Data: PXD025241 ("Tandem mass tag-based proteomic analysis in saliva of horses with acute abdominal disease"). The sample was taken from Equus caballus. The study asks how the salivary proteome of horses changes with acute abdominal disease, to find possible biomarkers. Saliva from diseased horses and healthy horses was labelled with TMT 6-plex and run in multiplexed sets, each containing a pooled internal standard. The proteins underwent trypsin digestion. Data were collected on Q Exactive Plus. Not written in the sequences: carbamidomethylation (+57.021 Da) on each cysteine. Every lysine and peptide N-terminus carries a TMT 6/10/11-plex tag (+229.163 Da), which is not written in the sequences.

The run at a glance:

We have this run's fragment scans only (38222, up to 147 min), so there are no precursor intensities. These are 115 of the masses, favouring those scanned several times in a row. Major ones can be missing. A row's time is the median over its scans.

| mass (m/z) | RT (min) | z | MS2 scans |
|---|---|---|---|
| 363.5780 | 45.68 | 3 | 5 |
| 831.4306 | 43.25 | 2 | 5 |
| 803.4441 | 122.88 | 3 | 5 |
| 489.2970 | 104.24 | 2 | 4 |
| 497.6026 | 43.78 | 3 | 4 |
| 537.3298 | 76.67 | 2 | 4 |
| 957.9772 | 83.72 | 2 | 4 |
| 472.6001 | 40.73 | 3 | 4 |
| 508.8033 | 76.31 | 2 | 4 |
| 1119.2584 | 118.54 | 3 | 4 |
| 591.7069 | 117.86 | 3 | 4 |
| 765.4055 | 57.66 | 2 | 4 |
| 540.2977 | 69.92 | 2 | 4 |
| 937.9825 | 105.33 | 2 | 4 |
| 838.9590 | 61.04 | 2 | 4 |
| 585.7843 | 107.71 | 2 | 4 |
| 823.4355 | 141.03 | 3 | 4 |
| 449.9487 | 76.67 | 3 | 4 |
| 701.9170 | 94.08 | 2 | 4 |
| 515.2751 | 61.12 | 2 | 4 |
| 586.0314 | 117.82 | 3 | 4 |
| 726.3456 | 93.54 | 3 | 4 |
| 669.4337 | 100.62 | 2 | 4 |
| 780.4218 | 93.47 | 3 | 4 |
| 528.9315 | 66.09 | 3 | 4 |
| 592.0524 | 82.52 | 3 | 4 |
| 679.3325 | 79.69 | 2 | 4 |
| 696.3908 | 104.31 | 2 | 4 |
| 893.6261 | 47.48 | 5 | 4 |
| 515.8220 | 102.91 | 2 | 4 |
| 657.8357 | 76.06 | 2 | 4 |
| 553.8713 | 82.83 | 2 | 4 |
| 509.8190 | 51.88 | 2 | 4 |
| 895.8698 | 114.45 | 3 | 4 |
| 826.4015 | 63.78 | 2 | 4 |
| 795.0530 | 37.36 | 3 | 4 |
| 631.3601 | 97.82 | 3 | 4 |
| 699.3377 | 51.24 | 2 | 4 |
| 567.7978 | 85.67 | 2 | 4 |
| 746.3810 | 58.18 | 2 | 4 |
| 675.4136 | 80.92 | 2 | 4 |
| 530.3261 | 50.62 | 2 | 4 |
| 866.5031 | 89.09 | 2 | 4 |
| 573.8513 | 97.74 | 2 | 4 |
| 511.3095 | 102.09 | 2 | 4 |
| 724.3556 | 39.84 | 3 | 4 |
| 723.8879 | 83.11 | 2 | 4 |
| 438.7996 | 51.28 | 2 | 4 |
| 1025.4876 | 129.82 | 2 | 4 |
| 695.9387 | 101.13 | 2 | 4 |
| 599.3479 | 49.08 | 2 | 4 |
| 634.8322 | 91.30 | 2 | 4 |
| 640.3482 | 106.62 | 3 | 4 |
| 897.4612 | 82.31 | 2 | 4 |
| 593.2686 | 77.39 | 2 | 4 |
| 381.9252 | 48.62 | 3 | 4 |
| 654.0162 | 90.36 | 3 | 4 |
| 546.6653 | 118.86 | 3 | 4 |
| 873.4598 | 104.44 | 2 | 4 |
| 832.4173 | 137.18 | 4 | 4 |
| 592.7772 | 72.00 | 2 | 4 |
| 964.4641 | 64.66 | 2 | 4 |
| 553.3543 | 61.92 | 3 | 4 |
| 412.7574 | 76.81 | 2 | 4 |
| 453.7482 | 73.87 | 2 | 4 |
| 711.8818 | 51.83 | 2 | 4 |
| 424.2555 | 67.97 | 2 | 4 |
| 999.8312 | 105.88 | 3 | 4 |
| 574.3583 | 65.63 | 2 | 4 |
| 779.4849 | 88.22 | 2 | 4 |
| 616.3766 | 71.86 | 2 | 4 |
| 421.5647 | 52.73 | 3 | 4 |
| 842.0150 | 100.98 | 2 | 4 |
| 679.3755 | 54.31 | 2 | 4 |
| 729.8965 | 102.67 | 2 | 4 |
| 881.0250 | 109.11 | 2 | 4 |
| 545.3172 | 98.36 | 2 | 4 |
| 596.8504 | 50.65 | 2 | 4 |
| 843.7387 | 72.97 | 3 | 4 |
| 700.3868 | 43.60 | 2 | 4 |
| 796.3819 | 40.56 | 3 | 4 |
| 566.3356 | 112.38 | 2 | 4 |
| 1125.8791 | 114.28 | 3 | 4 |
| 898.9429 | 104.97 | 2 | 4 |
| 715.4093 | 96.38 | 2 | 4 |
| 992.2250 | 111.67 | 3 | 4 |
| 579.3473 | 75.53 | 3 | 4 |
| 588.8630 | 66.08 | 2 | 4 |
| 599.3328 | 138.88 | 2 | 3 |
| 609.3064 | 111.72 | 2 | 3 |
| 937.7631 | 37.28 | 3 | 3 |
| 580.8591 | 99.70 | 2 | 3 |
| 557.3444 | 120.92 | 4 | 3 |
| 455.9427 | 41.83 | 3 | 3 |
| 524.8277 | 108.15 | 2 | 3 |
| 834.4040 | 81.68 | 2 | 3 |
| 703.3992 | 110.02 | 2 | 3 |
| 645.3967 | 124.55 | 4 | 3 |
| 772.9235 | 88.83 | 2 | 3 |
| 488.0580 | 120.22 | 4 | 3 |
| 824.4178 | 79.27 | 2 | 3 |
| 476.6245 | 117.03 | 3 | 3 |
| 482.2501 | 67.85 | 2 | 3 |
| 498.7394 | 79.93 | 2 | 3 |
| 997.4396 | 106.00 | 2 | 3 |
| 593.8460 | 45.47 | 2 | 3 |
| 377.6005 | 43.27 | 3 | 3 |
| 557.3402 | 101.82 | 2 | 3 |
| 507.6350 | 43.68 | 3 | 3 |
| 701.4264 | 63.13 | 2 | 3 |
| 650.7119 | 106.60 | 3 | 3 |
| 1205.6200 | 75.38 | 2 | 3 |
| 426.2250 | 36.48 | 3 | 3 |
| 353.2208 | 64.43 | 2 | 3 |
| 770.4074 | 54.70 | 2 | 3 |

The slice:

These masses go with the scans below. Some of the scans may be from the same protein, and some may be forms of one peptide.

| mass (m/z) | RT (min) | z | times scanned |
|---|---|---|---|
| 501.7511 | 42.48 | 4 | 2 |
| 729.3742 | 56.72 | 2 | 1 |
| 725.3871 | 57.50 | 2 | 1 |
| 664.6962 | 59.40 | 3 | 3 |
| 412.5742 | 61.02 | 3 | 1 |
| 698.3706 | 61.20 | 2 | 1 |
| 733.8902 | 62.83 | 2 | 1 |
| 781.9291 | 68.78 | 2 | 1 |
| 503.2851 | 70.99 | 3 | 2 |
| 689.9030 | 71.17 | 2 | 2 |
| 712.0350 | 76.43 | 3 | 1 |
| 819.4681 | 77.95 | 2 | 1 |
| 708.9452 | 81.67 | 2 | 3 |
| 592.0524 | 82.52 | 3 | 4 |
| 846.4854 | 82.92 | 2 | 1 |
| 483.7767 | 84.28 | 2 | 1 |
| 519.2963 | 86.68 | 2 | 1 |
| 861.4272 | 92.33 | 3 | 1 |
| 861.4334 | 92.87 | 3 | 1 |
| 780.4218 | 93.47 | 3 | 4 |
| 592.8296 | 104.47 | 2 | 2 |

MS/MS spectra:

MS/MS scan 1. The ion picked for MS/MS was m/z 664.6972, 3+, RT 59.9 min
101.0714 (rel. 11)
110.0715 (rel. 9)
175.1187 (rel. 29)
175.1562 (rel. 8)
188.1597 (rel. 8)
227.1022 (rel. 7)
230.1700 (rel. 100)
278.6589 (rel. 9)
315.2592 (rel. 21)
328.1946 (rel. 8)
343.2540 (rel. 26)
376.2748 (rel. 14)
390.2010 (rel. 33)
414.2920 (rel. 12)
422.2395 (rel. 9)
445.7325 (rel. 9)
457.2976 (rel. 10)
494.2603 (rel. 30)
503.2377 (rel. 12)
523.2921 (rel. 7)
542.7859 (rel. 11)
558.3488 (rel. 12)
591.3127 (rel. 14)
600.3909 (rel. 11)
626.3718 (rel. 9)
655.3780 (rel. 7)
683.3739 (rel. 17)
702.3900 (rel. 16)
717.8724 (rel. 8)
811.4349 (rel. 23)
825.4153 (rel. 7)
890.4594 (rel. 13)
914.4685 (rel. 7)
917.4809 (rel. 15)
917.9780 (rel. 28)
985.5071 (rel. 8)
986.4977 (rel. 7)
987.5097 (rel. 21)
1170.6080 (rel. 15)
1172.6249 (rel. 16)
Identified fragments: y(1) +R 175.12, y(4) +PCA 503.24, y(7) 2+ +QGK 523.29, y(10) 2+ +PYE 717.87, y(12) 2+ +NT 825.42, b(1) +I 343.25, b(2) +N 457.30, b(3) +T 558.35, y(5)-NH3 2+ 422.24, a(1) 315.26, Q immonium 101.07, tag ion 230.17
Proposed peptide: INTPYEQGKPCAR (moderate)

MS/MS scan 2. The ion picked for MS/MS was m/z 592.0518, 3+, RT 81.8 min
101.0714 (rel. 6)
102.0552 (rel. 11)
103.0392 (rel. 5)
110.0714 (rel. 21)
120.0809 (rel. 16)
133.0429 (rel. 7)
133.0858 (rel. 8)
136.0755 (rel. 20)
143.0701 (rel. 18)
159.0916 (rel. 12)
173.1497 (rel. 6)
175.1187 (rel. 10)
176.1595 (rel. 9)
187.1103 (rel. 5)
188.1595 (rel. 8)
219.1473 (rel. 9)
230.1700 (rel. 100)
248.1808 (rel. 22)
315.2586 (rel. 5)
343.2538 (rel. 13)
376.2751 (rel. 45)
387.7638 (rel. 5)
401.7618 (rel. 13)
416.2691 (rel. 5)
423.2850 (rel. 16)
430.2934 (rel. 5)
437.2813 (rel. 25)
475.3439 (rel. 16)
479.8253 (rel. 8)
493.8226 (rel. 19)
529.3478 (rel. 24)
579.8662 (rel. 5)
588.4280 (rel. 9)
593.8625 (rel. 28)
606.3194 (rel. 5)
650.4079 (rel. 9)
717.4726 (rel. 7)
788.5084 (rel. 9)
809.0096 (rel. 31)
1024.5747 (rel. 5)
Identified fragments: y(1) +K 376.28, y(2) +V 475.34, y(3) +L 588.43, y(4) +E 717.47, y(5) +A 788.51, b(3) 2+ +KQS 401.76, b(4) 2+ +A 437.28, b(5) 2+ +L 493.82, b(7) 2+ +AE 593.86, b(8) 2+ +L 650.41, Q immonium 101.07, E immonium 102.06, tag ion 230.17
Proposed peptide: KQSALAELVK (very strong)
Source protein: Albumin (ALB, P35747)

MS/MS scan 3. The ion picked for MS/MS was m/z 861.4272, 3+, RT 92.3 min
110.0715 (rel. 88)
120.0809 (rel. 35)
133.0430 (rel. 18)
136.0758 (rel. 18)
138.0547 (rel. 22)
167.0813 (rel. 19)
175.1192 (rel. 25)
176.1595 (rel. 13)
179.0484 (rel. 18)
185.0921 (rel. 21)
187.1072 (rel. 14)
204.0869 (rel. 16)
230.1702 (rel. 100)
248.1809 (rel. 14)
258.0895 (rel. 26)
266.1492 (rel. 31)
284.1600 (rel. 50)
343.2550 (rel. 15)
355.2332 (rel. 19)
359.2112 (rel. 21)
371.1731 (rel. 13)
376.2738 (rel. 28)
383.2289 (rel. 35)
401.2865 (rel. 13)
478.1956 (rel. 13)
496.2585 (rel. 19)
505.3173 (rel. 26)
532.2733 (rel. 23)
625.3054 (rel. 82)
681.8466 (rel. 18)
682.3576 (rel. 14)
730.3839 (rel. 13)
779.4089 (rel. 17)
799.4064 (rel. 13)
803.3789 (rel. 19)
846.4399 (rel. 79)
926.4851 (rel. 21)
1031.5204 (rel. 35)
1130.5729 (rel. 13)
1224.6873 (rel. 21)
Identified fragments: y(1) +K 376.27, y(2) +E 505.32, y(5) +PED 846.44, b(5) 779.41, b(6) +F 926.49, b(7) 2+ +H 532.27, b(9) 2+ +AD 625.31, b(10) 2+ +I 681.85, b(12)-H2O 2+ 803.38, H immonium 110.07, F immonium 120.08, C(cam) immonium 133.04, tag ion 230.17
Proposed peptide: AETFTFHADICTLPEDEK (strong)
Source protein: Albumin (ALB, P35747)

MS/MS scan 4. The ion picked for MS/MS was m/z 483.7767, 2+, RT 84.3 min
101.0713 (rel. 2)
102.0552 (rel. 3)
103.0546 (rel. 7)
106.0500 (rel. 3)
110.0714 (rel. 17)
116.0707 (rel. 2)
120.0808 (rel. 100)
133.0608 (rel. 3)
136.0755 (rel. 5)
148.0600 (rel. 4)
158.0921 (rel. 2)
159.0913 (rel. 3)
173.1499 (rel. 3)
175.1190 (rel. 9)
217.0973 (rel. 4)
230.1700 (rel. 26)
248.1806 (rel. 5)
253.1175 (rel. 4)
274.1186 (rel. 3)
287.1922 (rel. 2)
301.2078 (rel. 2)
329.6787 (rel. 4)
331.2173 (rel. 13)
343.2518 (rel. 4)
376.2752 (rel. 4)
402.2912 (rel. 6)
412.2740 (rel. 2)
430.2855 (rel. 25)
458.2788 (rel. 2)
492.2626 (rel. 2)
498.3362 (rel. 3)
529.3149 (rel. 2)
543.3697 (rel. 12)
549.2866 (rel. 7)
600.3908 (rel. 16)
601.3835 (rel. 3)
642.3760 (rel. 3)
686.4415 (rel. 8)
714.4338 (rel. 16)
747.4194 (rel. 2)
Identified fragments: y(1) +S 106.05, y(2) +F 253.12, b(1) +T 331.22, b(2) +V 430.29, b(3) +L 543.37, b(4) +G 600.39, b(5) +N 714.43, b(2)-H2O 412.27, a(2) 402.29, a(5) 686.44, F immonium 120.08, tag ion 230.17
Proposed peptide: TVLGNFS (very strong)
Source protein: Albumin (ALB, P35747)

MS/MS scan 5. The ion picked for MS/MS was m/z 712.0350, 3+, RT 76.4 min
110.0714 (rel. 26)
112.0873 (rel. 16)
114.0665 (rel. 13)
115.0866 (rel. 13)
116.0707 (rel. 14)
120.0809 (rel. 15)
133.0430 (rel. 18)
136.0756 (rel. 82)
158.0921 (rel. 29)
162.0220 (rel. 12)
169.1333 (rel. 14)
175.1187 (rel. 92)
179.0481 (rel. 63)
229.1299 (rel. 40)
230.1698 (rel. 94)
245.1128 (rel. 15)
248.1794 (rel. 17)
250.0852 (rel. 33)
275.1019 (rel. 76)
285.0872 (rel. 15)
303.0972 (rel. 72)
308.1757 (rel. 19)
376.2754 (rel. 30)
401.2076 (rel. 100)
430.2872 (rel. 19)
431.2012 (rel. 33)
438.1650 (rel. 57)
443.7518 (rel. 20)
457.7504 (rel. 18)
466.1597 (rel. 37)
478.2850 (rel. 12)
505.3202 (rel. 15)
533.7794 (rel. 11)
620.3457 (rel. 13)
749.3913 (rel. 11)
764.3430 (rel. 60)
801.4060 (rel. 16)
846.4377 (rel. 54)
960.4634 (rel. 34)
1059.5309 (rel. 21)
Against scan 3, the neutral mass is about 448.18 Da lighter. Shared peaks include that scan's y(1), y(2) and y(5). Shifted by that mass, divided by the ion's charge: scan 3's b(9) 2+ to 401.21 (b(5) 2+ here), b(10) 2+ to 457.75 (b(6) 2+ here).
Identified fragments: y(1) +K 376.28, y(2) +E 505.32, y(3) +D 620.35, y(4) +E 749.39, y(5) +P 846.44, b(2) +TF 478.29, b(3) 2+ +H 308.18, b(5) +AD 801.41, b(5) 2+ 401.21, b(6) 2+ +I 457.75, H immonium 110.07, F immonium 120.08, C(cam) immonium 133.04, tag ion 230.17
Proposed peptide: TFHADICTLPEDEK (very strong)
Source protein: Albumin (ALB, P35747)

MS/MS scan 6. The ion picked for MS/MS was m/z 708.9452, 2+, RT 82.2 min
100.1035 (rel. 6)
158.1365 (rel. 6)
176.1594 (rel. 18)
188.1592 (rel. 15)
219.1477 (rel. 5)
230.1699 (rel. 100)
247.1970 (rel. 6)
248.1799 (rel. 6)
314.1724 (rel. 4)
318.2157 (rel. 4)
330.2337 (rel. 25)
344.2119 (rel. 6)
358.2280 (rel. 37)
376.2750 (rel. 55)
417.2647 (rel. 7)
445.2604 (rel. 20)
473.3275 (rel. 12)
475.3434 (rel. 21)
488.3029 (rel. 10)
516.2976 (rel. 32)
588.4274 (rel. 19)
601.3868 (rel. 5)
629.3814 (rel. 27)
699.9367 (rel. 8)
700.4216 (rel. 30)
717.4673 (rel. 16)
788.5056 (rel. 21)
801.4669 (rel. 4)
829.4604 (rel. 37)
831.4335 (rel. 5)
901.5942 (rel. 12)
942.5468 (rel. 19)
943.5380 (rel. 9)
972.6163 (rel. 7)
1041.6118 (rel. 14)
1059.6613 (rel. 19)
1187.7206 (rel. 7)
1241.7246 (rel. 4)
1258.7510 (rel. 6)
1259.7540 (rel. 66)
Compared with scan 2, this peptide measures about 357.26 Da lighter. The peaks in common include scan 2's y(1), y(2), y(3), y(4) and y(5).
Identified fragments: y(1) +K 376.28, y(2) +V 475.34, y(3) +L 588.43, y(4) +E 717.47, y(5) +A 788.51, y(6) +L 901.59, y(8) +SA 1059.66, b(1) +Q 358.23, b(2) +S 445.26, b(3) +A 516.30, b(4) +L 629.38, b(5) +A 700.42, b(6) +E 829.46, b(7) +L 942.55, b(8) +V 1041.61, a(1) 330.23, a(2) 417.26, a(3) 488.30, a(4) 601.39, a(6) 801.47, parent-H2O 2+ 699.94, int(LAE) 314.17, tag ion 230.17
Proposed peptide: QSALAELVK (very strong)
Source protein: Albumin (ALB, P35747)

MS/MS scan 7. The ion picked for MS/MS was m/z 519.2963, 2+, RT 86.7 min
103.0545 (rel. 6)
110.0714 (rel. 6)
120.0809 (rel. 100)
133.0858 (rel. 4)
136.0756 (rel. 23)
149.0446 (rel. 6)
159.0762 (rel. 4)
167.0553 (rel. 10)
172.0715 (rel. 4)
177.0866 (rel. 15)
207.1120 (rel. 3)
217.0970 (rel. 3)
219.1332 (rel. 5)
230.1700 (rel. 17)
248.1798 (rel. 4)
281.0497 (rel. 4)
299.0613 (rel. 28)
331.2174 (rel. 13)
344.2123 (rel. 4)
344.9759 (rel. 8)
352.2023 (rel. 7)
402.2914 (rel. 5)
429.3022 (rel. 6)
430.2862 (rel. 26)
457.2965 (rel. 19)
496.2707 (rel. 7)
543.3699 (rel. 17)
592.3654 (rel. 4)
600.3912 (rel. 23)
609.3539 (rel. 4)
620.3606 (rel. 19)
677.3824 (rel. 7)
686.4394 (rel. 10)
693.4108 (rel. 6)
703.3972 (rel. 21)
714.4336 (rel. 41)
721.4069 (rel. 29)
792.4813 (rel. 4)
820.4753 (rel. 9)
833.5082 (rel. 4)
Relative to scan 4, the neutral mass is about 71.04 Da heavier. The peaks in common include scan 4's b(1), b(2), b(3), b(4) and b(5). Shifted by that mass: that scan's y(1) to 177.09 (y(2) here).
Identified fragments: y(2) +SA 177.09, b(1) +T 331.22, b(2) +V 430.29, b(3) +L 543.37, b(4) +G 600.39, b(5) +N 714.43, y(2)-H2O 159.08, a(2) 402.29, a(5) 686.44, int(GN) 172.07, F immonium 120.08, tag ion 230.17
Proposed peptide: TVLGNFSA (very strong)
Source protein: Albumin (ALB, P35747)

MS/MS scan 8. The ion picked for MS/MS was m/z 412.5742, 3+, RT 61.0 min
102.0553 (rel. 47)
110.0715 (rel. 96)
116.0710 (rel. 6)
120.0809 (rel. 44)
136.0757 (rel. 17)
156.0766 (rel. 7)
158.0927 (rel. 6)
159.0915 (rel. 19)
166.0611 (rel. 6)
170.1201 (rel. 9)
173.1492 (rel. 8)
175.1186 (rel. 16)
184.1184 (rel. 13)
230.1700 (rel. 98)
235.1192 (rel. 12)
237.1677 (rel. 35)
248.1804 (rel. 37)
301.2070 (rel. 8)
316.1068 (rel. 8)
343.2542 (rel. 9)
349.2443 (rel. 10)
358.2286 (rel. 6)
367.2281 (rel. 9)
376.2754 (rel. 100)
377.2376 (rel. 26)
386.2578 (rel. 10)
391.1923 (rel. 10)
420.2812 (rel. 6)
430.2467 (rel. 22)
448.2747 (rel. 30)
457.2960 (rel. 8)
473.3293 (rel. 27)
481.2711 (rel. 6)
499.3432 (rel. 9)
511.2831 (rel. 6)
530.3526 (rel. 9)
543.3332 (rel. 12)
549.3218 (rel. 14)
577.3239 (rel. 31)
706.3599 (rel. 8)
Identified fragments: y(1) +K 376.28, y(2) +P 473.33, y(2) 2+ 237.17, y(3) +G 530.35, b(1) +F 377.24, b(2) +A 448.27, b(3) +E 577.32, b(4) +E 706.36, a(1) 349.24, a(2) 420.28, a(3) 549.32, E immonium 102.06, F immonium 120.08, tag ion 230.17
Proposed peptide: FAEEGPK (very strong)
Source protein: Albumin (ALB, P35747)

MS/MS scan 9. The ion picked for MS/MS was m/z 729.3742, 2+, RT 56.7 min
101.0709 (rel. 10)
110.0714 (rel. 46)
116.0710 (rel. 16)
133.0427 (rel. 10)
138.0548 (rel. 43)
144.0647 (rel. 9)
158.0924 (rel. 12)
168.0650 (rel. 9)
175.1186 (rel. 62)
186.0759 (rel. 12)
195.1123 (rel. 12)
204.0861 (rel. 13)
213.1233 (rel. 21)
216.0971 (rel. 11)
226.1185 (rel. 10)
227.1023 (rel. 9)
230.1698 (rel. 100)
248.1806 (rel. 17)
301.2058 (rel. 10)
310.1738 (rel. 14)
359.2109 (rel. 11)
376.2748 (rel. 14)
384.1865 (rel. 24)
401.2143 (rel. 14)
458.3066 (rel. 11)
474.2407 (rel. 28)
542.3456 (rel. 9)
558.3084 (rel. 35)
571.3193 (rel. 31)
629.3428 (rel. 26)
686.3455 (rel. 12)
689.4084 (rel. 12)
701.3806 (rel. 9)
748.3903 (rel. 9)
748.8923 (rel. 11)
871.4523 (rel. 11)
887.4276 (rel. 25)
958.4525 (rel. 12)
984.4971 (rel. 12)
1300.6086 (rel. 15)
Identified fragments: y(1) +R 175.12, y(3) +PE 401.21, y(5) +AV 571.32, y(6) +D 686.35, y(9) +LQG 984.50, b(1) +E 359.21, b(2) +D 474.24, b(6) 887.43, y(1)-NH3 158.09, y(3)-NH3 384.19, Q immonium 101.07, tag ion 230.17
Proposed peptide: EDLQGDAVPER (very strong)
Source protein: Serpin family A member 1 (SERPINA1, A0A5F5PRE7)

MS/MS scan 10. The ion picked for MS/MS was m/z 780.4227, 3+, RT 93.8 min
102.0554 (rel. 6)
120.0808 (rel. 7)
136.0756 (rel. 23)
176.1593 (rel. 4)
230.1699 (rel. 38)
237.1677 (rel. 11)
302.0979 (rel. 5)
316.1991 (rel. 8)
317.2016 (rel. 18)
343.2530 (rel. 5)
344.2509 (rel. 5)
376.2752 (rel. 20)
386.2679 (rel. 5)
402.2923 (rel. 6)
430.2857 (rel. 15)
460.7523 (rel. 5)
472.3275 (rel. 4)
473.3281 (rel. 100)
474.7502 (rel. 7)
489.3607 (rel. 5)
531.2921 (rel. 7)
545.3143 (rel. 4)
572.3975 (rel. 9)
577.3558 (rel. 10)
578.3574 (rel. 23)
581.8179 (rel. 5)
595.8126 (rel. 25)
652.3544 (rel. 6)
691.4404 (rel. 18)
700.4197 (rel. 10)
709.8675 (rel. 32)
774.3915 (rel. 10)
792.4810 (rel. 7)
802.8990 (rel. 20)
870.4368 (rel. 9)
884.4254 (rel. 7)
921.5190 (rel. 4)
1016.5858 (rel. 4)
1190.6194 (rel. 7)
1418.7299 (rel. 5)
Identified fragments: y(1) +K 376.28, y(2) +P 473.33, y(2) 2+ 237.17, y(3) +V 572.40, y(5) +GY 792.48, y(6) +E 921.52, b(1) +R 386.27, b(6) 2+ 474.75, b(7) 2+ +L 531.29, b(8) +E 1190.62, b(8) 2+ 595.81, b(9) 2+ +L 652.35, b(10) +D 1418.73, b(10) 2+ 709.87, b(11) 2+ +E 774.39, b(12) 2+ +G 802.90, b(13) 2+ +Y 884.43, int(DEG) 302.10, E immonium 102.06, F immonium 120.08, Y immonium 136.08, tag ion 230.17
Proposed peptide: RPCFSALELDEGYVPK (very strong)
Source protein: Albumin (ALB, P35747)

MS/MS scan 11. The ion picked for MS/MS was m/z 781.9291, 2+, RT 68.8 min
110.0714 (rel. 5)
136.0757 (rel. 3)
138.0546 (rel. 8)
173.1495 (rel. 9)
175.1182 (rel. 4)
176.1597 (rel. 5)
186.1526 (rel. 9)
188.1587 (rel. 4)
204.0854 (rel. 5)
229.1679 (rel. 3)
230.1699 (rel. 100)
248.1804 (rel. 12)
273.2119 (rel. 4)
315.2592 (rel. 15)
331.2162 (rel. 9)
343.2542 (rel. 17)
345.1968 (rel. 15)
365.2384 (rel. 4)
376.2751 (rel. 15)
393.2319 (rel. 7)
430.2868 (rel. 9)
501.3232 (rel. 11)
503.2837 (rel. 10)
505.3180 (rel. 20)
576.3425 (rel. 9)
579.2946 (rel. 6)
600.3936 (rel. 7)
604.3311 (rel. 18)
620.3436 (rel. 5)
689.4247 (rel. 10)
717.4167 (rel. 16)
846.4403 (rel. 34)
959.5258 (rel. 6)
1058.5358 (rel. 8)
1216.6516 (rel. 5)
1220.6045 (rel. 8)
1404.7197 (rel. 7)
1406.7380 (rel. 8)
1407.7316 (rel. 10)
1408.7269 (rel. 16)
Relative to scan 5, this peptide measures about 571.24 Da lighter. Recurring here: that scan's y(1), y(2), y(3) and y(5).
Identified fragments: y(1) +K 376.28, y(2) +E 505.32, y(3) +D 620.34, y(5) +PE 846.44, y(6) +L 959.53, y(8) +CT 1220.60, b(1) +I 343.25, b(2) +C 503.28, b(3) +T 604.33, b(4) +L 717.42, b(7) +PED 1058.54, a(1) 315.26, a(3) 576.34, a(4) 689.42, tag ion 230.17
Proposed peptide: ICTLPEDEK (very strong)
Source protein: Albumin (ALB, P35747)

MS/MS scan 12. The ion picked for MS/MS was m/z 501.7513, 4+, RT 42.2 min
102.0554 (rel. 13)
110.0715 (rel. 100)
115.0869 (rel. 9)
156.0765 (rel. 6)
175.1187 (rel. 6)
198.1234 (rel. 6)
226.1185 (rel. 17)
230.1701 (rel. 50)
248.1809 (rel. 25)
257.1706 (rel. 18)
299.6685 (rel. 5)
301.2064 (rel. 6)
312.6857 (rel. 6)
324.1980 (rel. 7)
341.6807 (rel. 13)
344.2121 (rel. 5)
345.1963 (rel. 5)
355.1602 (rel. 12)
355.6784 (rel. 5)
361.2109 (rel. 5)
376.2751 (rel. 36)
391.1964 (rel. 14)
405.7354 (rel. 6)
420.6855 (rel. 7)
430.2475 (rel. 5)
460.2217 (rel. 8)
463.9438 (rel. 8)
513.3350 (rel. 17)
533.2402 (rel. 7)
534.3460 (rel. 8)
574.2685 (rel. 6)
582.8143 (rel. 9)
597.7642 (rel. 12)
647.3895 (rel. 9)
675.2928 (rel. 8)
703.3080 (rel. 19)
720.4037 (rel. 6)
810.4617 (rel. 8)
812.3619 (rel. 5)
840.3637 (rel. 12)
Identified fragments: y(1) +K 376.28, y(2) +H 513.34, y(2) 2+ 257.17, y(5) +PAE 810.46, y(5) 2+ 405.74, y(8) 2+ +PQE 582.81, b(1) +D 345.20, b(2) +D 460.22, b(3) +N 574.27, b(4) +E 703.31, b(5) +H 840.36, b(5) 2+ 420.69, b(7) 2+ +PQ 533.24, b(8) 2+ +E 597.76, y(3)-H2O 2+ 312.69, int(PQ-CO) 198.12, int(PQ) 226.12, int(PQE) 355.16, E immonium 102.06, H immonium 110.07, tag ion 230.17
Proposed peptide: DDNEHPQEPAEHK (very strong)
Source protein: Serpin family A member 1 (SERPINA1, A0A5F5PRE7)

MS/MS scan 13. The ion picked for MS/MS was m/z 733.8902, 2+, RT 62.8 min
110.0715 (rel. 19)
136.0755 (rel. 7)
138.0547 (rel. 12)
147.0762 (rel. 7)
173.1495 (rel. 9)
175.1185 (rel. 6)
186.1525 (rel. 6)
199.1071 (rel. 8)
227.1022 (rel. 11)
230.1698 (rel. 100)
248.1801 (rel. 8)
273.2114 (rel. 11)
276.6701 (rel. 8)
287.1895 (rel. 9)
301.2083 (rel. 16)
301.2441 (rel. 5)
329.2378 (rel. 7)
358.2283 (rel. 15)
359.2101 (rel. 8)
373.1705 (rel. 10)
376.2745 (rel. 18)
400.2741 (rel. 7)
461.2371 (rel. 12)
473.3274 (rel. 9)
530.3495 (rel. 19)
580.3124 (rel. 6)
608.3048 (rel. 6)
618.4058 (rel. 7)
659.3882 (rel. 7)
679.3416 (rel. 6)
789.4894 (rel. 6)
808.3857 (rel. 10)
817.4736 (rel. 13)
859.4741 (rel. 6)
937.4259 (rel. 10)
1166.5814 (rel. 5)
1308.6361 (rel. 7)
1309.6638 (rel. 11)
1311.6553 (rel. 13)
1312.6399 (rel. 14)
Against scan 8, this peptide measures about 231.07 Da heavier. The peaks in common include that scan's y(1), y(2) and y(3). Moved by the same mass: scan 8's b(1) to 608.30 (b(3) here), b(2) to 679.34 (b(4) here), b(3) to 808.39 (b(5) here), b(4) to 937.43 (b(6) here).
Identified fragments: y(1) +K 376.27, y(2) +P 473.33, y(3) +G 530.35, y(4) +E 659.39, y(6) +AE 859.47, b(1) +A 301.21, b(2) +C 461.24, b(3) +F 608.30, b(4) +A 679.34, b(5) +E 808.39, b(6) +E 937.43, a(1) 273.21, a(3) 580.31, tag ion 230.17
Proposed peptide: ACFAEEGPK (very strong)
Source protein: Albumin (ALB, P35747)

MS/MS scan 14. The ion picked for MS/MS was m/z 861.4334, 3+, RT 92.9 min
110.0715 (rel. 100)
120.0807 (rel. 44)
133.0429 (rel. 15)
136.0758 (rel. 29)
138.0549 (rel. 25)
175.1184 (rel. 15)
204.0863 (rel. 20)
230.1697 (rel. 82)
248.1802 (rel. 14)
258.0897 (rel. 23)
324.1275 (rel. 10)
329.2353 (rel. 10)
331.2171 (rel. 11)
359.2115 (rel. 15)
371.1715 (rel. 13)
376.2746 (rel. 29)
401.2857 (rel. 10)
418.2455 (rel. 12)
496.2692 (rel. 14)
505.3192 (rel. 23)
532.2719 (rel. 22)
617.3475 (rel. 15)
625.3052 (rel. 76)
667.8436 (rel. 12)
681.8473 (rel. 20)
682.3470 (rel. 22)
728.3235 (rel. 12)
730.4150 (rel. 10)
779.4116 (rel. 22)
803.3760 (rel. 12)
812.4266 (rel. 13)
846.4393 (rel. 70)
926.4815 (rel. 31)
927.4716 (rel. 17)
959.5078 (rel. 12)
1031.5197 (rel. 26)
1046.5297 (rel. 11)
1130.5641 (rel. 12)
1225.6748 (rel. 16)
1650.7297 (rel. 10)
Same precursor as scan 3. Recurring here: that scan's b(5), b(6), b(7) 2+, b(9) 2+, b(10) 2+, y(1), y(2) and y(5).
Identified fragments: y(1) +K 376.27, y(2) +E 505.32, y(5) +PED 846.44, b(5) 779.41, b(6) +F 926.48, b(7) 2+ +H 532.27, b(9) 2+ +AD 625.31, b(10) 2+ +I 681.85, b(12)-H2O 2+ 803.38, int(HAD) 324.13, H immonium 110.07, F immonium 120.08, C(cam) immonium 133.04, tag ion 230.17, b(10) 2+ isotope 682.35
Proposed peptide: AETFTFHADICTLPEDEK (very strong)
Source protein: Albumin (ALB, P35747)

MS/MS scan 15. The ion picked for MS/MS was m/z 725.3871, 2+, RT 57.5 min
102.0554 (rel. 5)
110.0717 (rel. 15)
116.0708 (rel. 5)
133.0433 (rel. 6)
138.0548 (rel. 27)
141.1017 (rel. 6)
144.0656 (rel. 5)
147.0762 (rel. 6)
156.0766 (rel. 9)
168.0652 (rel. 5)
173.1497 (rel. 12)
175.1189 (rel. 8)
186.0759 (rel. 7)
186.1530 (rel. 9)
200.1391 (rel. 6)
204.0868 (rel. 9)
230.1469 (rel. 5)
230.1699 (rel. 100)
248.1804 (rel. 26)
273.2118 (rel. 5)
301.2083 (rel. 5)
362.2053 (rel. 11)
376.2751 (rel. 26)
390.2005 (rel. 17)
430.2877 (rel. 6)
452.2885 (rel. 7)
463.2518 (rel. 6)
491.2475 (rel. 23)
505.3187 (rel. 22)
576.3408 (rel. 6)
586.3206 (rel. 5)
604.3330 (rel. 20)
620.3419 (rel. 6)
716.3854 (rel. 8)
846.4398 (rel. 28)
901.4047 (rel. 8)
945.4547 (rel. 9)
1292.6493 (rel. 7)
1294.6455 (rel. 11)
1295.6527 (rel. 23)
Compared with scan 11, the neutral mass is about 113.08 Da lighter. Shared peaks include scan 11's y(1), y(2), y(3) and y(5). Shifted by that mass: scan 11's b(2) to 390.20 (b(1) here), b(3) to 491.25 (b(2) here), b(4) to 604.33 (b(3) here), b(7) to 945.45 (b(6) here).
Identified fragments: y(1) +K 376.28, y(2) +E 505.32, y(3) +D 620.34, y(5) +PE 846.44, b(1) +C 390.20, b(2) +T 491.25, b(3) +L 604.33, b(6) +PED 945.45, b(3)-H2O 586.32, a(1) 362.21, a(2) 463.25, a(3) 576.34, parent-H2O 2+ 716.39, E immonium 102.06, C(cam) immonium 133.04, tag ion 230.17
Proposed peptide: CTLPEDEK (very strong)
Source protein: Albumin (ALB, P35747)

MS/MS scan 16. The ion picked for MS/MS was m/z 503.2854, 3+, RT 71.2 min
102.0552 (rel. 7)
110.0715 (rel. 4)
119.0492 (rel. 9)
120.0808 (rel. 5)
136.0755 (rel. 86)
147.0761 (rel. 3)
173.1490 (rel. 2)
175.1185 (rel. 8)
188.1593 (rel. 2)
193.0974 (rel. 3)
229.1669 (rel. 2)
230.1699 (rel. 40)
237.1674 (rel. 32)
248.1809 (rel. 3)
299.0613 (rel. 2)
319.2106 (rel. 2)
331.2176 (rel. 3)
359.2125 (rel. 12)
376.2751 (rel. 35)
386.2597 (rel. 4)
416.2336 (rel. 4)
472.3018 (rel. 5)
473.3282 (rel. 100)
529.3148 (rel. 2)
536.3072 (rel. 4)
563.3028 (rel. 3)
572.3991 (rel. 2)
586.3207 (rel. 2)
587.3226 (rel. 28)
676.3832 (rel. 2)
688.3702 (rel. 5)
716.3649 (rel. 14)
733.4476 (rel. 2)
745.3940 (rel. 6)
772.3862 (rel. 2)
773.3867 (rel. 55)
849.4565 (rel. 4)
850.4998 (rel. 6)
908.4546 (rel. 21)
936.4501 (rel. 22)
Relative to scan 10, this peptide measures about 831.41 Da lighter. The peaks in common include scan 10's y(1), y(2), y(2) 2+ and y(3). Shifted by that mass: scan 10's b(8) to 359.21 (b(1) here), b(10) to 587.32 (b(3) here).
Identified fragments: y(1) +K 376.28, y(2) +P 473.33, y(2) 2+ 237.17, y(3) +V 572.40, b(1) +E 359.21, b(3) +LD 587.32, b(4) +E 716.36, b(5) +G 773.39, b(6) +Y 936.45, a(1) 331.22, a(4) 688.37, a(5) 745.39, a(6) 908.45, E immonium 102.06, Y immonium 136.08, tag ion 230.17
Proposed peptide: ELDEGYVPK (very strong)
Source protein: Albumin (ALB, P35747)

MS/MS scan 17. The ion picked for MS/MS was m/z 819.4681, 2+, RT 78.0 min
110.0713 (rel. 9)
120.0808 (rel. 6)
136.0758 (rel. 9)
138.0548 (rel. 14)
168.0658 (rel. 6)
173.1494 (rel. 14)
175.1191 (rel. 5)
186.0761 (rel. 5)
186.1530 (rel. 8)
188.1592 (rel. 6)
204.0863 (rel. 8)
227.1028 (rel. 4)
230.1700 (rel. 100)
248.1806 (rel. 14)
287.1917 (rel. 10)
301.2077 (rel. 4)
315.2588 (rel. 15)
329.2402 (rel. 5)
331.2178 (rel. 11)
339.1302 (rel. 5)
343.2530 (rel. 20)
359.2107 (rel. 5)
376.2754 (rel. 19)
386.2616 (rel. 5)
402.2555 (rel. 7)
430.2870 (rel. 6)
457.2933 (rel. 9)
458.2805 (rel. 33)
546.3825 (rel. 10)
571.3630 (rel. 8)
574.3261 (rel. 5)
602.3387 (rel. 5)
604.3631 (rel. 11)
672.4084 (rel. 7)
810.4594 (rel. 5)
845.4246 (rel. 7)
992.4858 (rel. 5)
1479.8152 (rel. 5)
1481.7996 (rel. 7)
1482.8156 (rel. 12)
Identified fragments: y(1) +K 376.28, y(3) +GL 546.38, b(1) +T 331.22, b(2) +A 402.26, b(4) +AE 602.34, b(6) +NE 845.42, b(7) +F 992.49, parent-NH3 2+ 810.46, F immonium 120.08, tag ion 230.17
Proposed peptide: TAAENEFVGLK selected as M+1 (very strong)

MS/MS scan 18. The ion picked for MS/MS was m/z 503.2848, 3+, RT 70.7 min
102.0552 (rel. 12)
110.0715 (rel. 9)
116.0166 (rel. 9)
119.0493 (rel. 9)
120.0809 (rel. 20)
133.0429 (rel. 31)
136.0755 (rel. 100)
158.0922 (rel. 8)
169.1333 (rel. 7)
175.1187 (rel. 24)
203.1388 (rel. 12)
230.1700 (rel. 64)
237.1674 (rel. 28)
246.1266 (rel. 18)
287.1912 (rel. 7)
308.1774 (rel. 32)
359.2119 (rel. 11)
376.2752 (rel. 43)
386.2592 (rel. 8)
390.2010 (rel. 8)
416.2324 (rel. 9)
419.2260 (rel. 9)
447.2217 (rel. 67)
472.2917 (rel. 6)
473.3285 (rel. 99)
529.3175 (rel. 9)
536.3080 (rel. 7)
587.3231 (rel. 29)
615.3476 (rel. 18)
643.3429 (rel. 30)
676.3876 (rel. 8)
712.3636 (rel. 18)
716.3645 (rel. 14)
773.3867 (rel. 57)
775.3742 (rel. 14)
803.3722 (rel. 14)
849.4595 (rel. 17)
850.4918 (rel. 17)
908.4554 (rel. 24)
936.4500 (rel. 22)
Same precursor as scan 16. The peaks in common include scan 16's b(1), b(3), b(4), b(5), b(6), y(1), y(2) and y(2) 2+.
Identified fragments: y(1) +K 376.28, y(2) +P 473.33, y(2) 2+ 237.17, b(1) +E 359.21, b(2) +L 472.29, b(3) +D 587.32, b(4) +E 716.36, b(5) +G 773.39, b(6) +Y 936.45, a(6) 908.46, E immonium 102.06, Y immonium 136.08, tag ion 230.17
Proposed peptide: ELDEGYVPK (very strong)
Source protein: Albumin (ALB, P35747)

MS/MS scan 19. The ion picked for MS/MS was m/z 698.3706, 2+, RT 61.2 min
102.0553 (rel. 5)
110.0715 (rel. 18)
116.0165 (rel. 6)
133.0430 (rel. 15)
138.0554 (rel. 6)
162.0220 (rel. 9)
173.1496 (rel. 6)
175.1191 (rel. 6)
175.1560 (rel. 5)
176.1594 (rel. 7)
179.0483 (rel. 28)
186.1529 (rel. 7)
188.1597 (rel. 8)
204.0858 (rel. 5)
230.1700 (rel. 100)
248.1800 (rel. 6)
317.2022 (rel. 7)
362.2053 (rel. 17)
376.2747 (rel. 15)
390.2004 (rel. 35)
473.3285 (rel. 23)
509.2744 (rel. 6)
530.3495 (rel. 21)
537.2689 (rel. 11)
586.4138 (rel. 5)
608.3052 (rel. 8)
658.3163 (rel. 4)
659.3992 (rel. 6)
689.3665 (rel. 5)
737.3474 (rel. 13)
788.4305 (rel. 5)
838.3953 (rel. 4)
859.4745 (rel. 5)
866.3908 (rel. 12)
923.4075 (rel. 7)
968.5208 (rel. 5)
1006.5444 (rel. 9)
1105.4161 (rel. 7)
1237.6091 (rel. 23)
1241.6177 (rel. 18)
Against scan 13, the neutral mass is about 71.04 Da lighter. Shared peaks include that scan's y(1), y(2), y(3) and y(6). Shifted by that mass: that scan's b(2) to 390.20 (b(1) here), b(3) to 537.27 (b(2) here), b(4) to 608.31 (b(3) here), b(5) to 737.35 (b(4) here), b(6) to 866.39 (b(5) here).
Identified fragments: y(1) +K 376.27, y(2) +P 473.33, y(3) +G 530.35, y(5) +EE 788.43, y(6) +A 859.47, y(7) +F 1006.54, b(1) +C 390.20, b(2) +F 537.27, b(3) +A 608.31, b(4) +E 737.35, b(5) +E 866.39, b(6) +G 923.41, a(1) 362.21, a(2) 509.27, a(5) 838.40, parent-H2O 2+ 689.37, E immonium 102.06, C(cam) immonium 133.04, tag ion 230.17
Proposed peptide: CFAEEGPK (very strong)
Source protein: Albumin (ALB, P35747)

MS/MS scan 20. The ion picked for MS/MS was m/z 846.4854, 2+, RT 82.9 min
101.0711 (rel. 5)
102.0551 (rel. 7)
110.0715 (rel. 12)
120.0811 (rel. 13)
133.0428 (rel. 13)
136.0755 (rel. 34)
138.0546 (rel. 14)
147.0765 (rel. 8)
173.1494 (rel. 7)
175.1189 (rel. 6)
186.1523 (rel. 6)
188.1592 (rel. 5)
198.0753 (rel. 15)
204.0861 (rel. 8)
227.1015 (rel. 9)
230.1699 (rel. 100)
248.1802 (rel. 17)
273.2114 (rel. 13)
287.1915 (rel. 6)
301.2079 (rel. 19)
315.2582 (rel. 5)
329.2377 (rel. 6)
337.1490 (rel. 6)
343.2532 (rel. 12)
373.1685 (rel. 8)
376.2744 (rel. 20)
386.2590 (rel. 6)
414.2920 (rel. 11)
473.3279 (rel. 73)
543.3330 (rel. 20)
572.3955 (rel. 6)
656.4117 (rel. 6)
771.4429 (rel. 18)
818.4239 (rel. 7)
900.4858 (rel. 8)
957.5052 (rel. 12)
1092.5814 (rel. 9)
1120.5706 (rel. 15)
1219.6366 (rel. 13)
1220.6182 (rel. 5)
Against scan 16, this peptide measures about 184.12 Da heavier. Recurring here: scan 16's y(1), y(2) and y(3). Moved by the same mass: that scan's b(1) to 543.33 (b(3) here), b(3) to 771.44 (b(5) here), b(4) to 900.49 (b(6) here), b(5) to 957.51 (b(7) here), b(6) to 1120.57 (b(8) here).
Identified fragments: y(1) +K 376.27, y(2) +P 473.33, y(3) +V 572.40, b(1) +A 301.21, b(2) +L 414.29, b(3) +E 543.33, b(4) +L 656.41, b(5) +D 771.44, b(6) +E 900.49, b(7) +G 957.51, b(8) +Y 1120.57, b(9) +V 1219.64, a(1) 273.21, a(8) 1092.58, E immonium 102.06, Y immonium 136.08, tag ion 230.17
Proposed peptide: ALELDEGYVPK (very strong)
Source protein: Albumin (ALB, P35747)

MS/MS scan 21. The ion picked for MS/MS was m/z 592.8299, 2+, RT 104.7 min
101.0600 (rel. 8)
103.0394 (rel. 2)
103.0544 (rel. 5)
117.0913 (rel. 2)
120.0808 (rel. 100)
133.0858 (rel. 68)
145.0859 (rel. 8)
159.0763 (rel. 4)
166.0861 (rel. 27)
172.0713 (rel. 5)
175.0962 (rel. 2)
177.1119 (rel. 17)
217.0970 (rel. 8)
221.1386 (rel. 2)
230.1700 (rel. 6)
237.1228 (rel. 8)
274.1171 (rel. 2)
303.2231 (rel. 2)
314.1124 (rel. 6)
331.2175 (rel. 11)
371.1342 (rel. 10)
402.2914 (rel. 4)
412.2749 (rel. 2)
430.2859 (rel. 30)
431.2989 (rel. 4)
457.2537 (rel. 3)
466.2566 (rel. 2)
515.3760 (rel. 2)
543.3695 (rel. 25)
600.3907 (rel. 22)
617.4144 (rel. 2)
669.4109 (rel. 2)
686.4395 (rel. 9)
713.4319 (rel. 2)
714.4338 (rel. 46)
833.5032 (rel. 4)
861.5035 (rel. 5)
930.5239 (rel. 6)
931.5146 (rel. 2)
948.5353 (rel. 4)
Compared with scan 7, this peptide measures about 147.07 Da heavier. Recurring here: scan 7's b(1), b(2), b(3), b(4) and b(5).
Identified fragments: y(1) +F 166.09, y(2) +A 237.12, b(1) +T 331.22, b(2) +V 430.29, b(3) +L 543.37, b(4) +G 600.39, b(5) +N 714.43, b(6) +F 861.50, b(7) +S 948.54, b(2)-H2O 412.27, b(7)-H2O 930.52, b(7)-NH3 931.51, a(1) 303.22, a(2) 402.29, a(3) 515.38, a(5) 686.44, a(6) 833.50, int(SA) 159.08, int(GN) 172.07, F immonium 120.08, tag ion 230.17
Proposed peptide: TVLGNFSAF (very strong)
Source protein: Albumin (ALB, P35747)

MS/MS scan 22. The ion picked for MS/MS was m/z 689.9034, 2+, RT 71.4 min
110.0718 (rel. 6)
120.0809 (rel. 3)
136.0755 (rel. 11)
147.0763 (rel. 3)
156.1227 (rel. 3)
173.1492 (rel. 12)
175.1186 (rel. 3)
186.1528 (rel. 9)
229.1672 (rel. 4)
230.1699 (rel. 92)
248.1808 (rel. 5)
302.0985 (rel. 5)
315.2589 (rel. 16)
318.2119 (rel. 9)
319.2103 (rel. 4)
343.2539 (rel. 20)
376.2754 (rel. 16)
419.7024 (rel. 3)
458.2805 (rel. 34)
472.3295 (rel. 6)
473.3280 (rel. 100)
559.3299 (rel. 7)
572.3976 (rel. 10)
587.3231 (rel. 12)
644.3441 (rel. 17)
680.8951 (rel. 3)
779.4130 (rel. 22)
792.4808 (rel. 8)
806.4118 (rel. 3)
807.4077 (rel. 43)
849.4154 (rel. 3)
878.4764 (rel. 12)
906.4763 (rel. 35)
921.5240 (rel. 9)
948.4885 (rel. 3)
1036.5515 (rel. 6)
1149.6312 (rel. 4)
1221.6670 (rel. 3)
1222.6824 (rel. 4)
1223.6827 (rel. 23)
Relative to scan 18, the neutral mass is about 129.04 Da lighter. Shared peaks include scan 18's y(1) and y(2). Moved by the same mass: scan 18's b(2) to 343.25 (b(1) here), b(3) to 458.28 (b(2) here), b(4) to 587.32 (b(3) here), b(5) to 644.34 (b(4) here), b(6) to 807.41 (b(5) here).
Identified fragments: y(1) +K 376.28, y(2) +P 473.33, y(3) +V 572.40, y(5) +GY 792.48, y(6) +E 921.52, y(7) +D 1036.55, b(1) +L 343.25, b(2) +D 458.28, b(3) +E 587.32, b(4) +G 644.34, b(5) +Y 807.41, b(6) +V 906.48, a(1) 315.26, a(3) 559.33, a(5) 779.41, a(6) 878.48, parent-H2O 2+ 680.90, int(DEG) 302.10, Y immonium 136.08, tag ion 230.17
Proposed peptide: LDEGYVPK (very strong)
Source protein: Albumin (ALB, P35747)

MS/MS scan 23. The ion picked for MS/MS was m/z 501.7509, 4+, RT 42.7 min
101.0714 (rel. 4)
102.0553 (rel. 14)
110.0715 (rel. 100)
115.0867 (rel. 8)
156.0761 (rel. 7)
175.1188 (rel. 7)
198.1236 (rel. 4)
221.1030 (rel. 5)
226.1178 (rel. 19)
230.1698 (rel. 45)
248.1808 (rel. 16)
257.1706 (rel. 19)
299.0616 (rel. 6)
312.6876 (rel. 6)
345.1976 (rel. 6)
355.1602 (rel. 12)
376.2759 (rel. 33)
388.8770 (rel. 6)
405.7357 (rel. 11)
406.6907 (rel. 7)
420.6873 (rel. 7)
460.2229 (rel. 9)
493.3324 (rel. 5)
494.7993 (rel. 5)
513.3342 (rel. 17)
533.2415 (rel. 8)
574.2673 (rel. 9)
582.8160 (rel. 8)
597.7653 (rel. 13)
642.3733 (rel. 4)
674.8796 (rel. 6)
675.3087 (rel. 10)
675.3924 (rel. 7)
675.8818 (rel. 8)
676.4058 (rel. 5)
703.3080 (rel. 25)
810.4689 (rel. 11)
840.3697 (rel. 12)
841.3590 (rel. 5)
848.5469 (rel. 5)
The same precursor as scan 12. The peaks in common include that scan's b(7) 2+, b(8) 2+, y(1), y(2), y(2) 2+, y(5), y(5) 2+ and y(8) 2+.
Identified fragments: y(1) +K 376.28, y(2) +H 513.33, y(2) 2+ 257.17, y(3) +E 642.37, y(5) +PA 810.47, y(5) 2+ 405.74, y(8) 2+ +PQE 582.82, y(8) 3+ 388.88, b(1) +D 345.20, b(2) +D 460.22, b(3) +N 574.27, b(4) +E 703.31, b(5) +H 840.37, b(5) 2+ 420.69, b(7) 2+ +PQ 533.24, b(8) 2+ +E 597.77, y(3)-H2O 2+ 312.69, int(PQ-CO) 198.12, int(PQ) 226.12, int(PQE) 355.16, Q immonium 101.07, E immonium 102.06, H immonium 110.07, tag ion 230.17
Proposed peptide: DDNEHPQEPAEHK (very strong)
Source protein: Serpin family A member 1 (SERPINA1, A0A5F5PRE7)

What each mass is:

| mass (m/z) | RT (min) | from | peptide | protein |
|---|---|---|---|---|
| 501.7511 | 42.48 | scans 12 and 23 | DDNEHPQEPAEHK | SERPINA1 |
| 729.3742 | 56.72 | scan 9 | EDLQGDAVPER | SERPINA1 |
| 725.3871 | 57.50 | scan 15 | CTLPEDEK | ALB |
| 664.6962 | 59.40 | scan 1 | INTPYEQGKPCAR (uncertain) | - |
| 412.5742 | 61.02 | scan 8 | FAEEGPK | ALB |
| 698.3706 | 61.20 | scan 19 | CFAEEGPK | ALB |
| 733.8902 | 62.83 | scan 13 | ACFAEEGPK | ALB |
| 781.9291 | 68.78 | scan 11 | ICTLPEDEK | ALB |
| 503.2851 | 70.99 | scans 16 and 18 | ELDEGYVPK | ALB |
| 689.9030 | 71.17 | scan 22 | LDEGYVPK | ALB |
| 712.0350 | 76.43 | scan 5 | TFHADICTLPEDEK | ALB |
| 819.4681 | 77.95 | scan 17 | TAAENEFVGLK selected as M+1 | - |
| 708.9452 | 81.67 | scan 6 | QSALAELVK | ALB |
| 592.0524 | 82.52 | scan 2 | KQSALAELVK | ALB |
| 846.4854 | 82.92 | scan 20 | ALELDEGYVPK | ALB |
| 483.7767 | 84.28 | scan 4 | TVLGNFS | ALB |
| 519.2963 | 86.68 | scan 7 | TVLGNFSA | ALB |
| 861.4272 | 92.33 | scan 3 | AETFTFHADICTLPEDEK | ALB |
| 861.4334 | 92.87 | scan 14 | AETFTFHADICTLPEDEK | ALB |
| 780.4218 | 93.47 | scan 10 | RPCFSALELDEGYVPK | ALB |
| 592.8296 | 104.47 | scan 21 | TVLGNFSAF | ALB |

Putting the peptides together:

- Scans 2, 3, 4, 5, 6, 7, 8, 10, 11, 13, 14, 15, 16, 18, 19, 20, 21 and 22: 16 peptides of Albumin (ALB, P35747). These scans cover residues 508-523, 527-544, 548-557, 569-577 and 589-597 of its 607 residues.
- Scans 9, 12 and 23: 2 peptides of Serpin family A member 1 (SERPINA1, A0A5F5PRE7). These scans cover residues 25-35 and 40-52 of its 462 residues.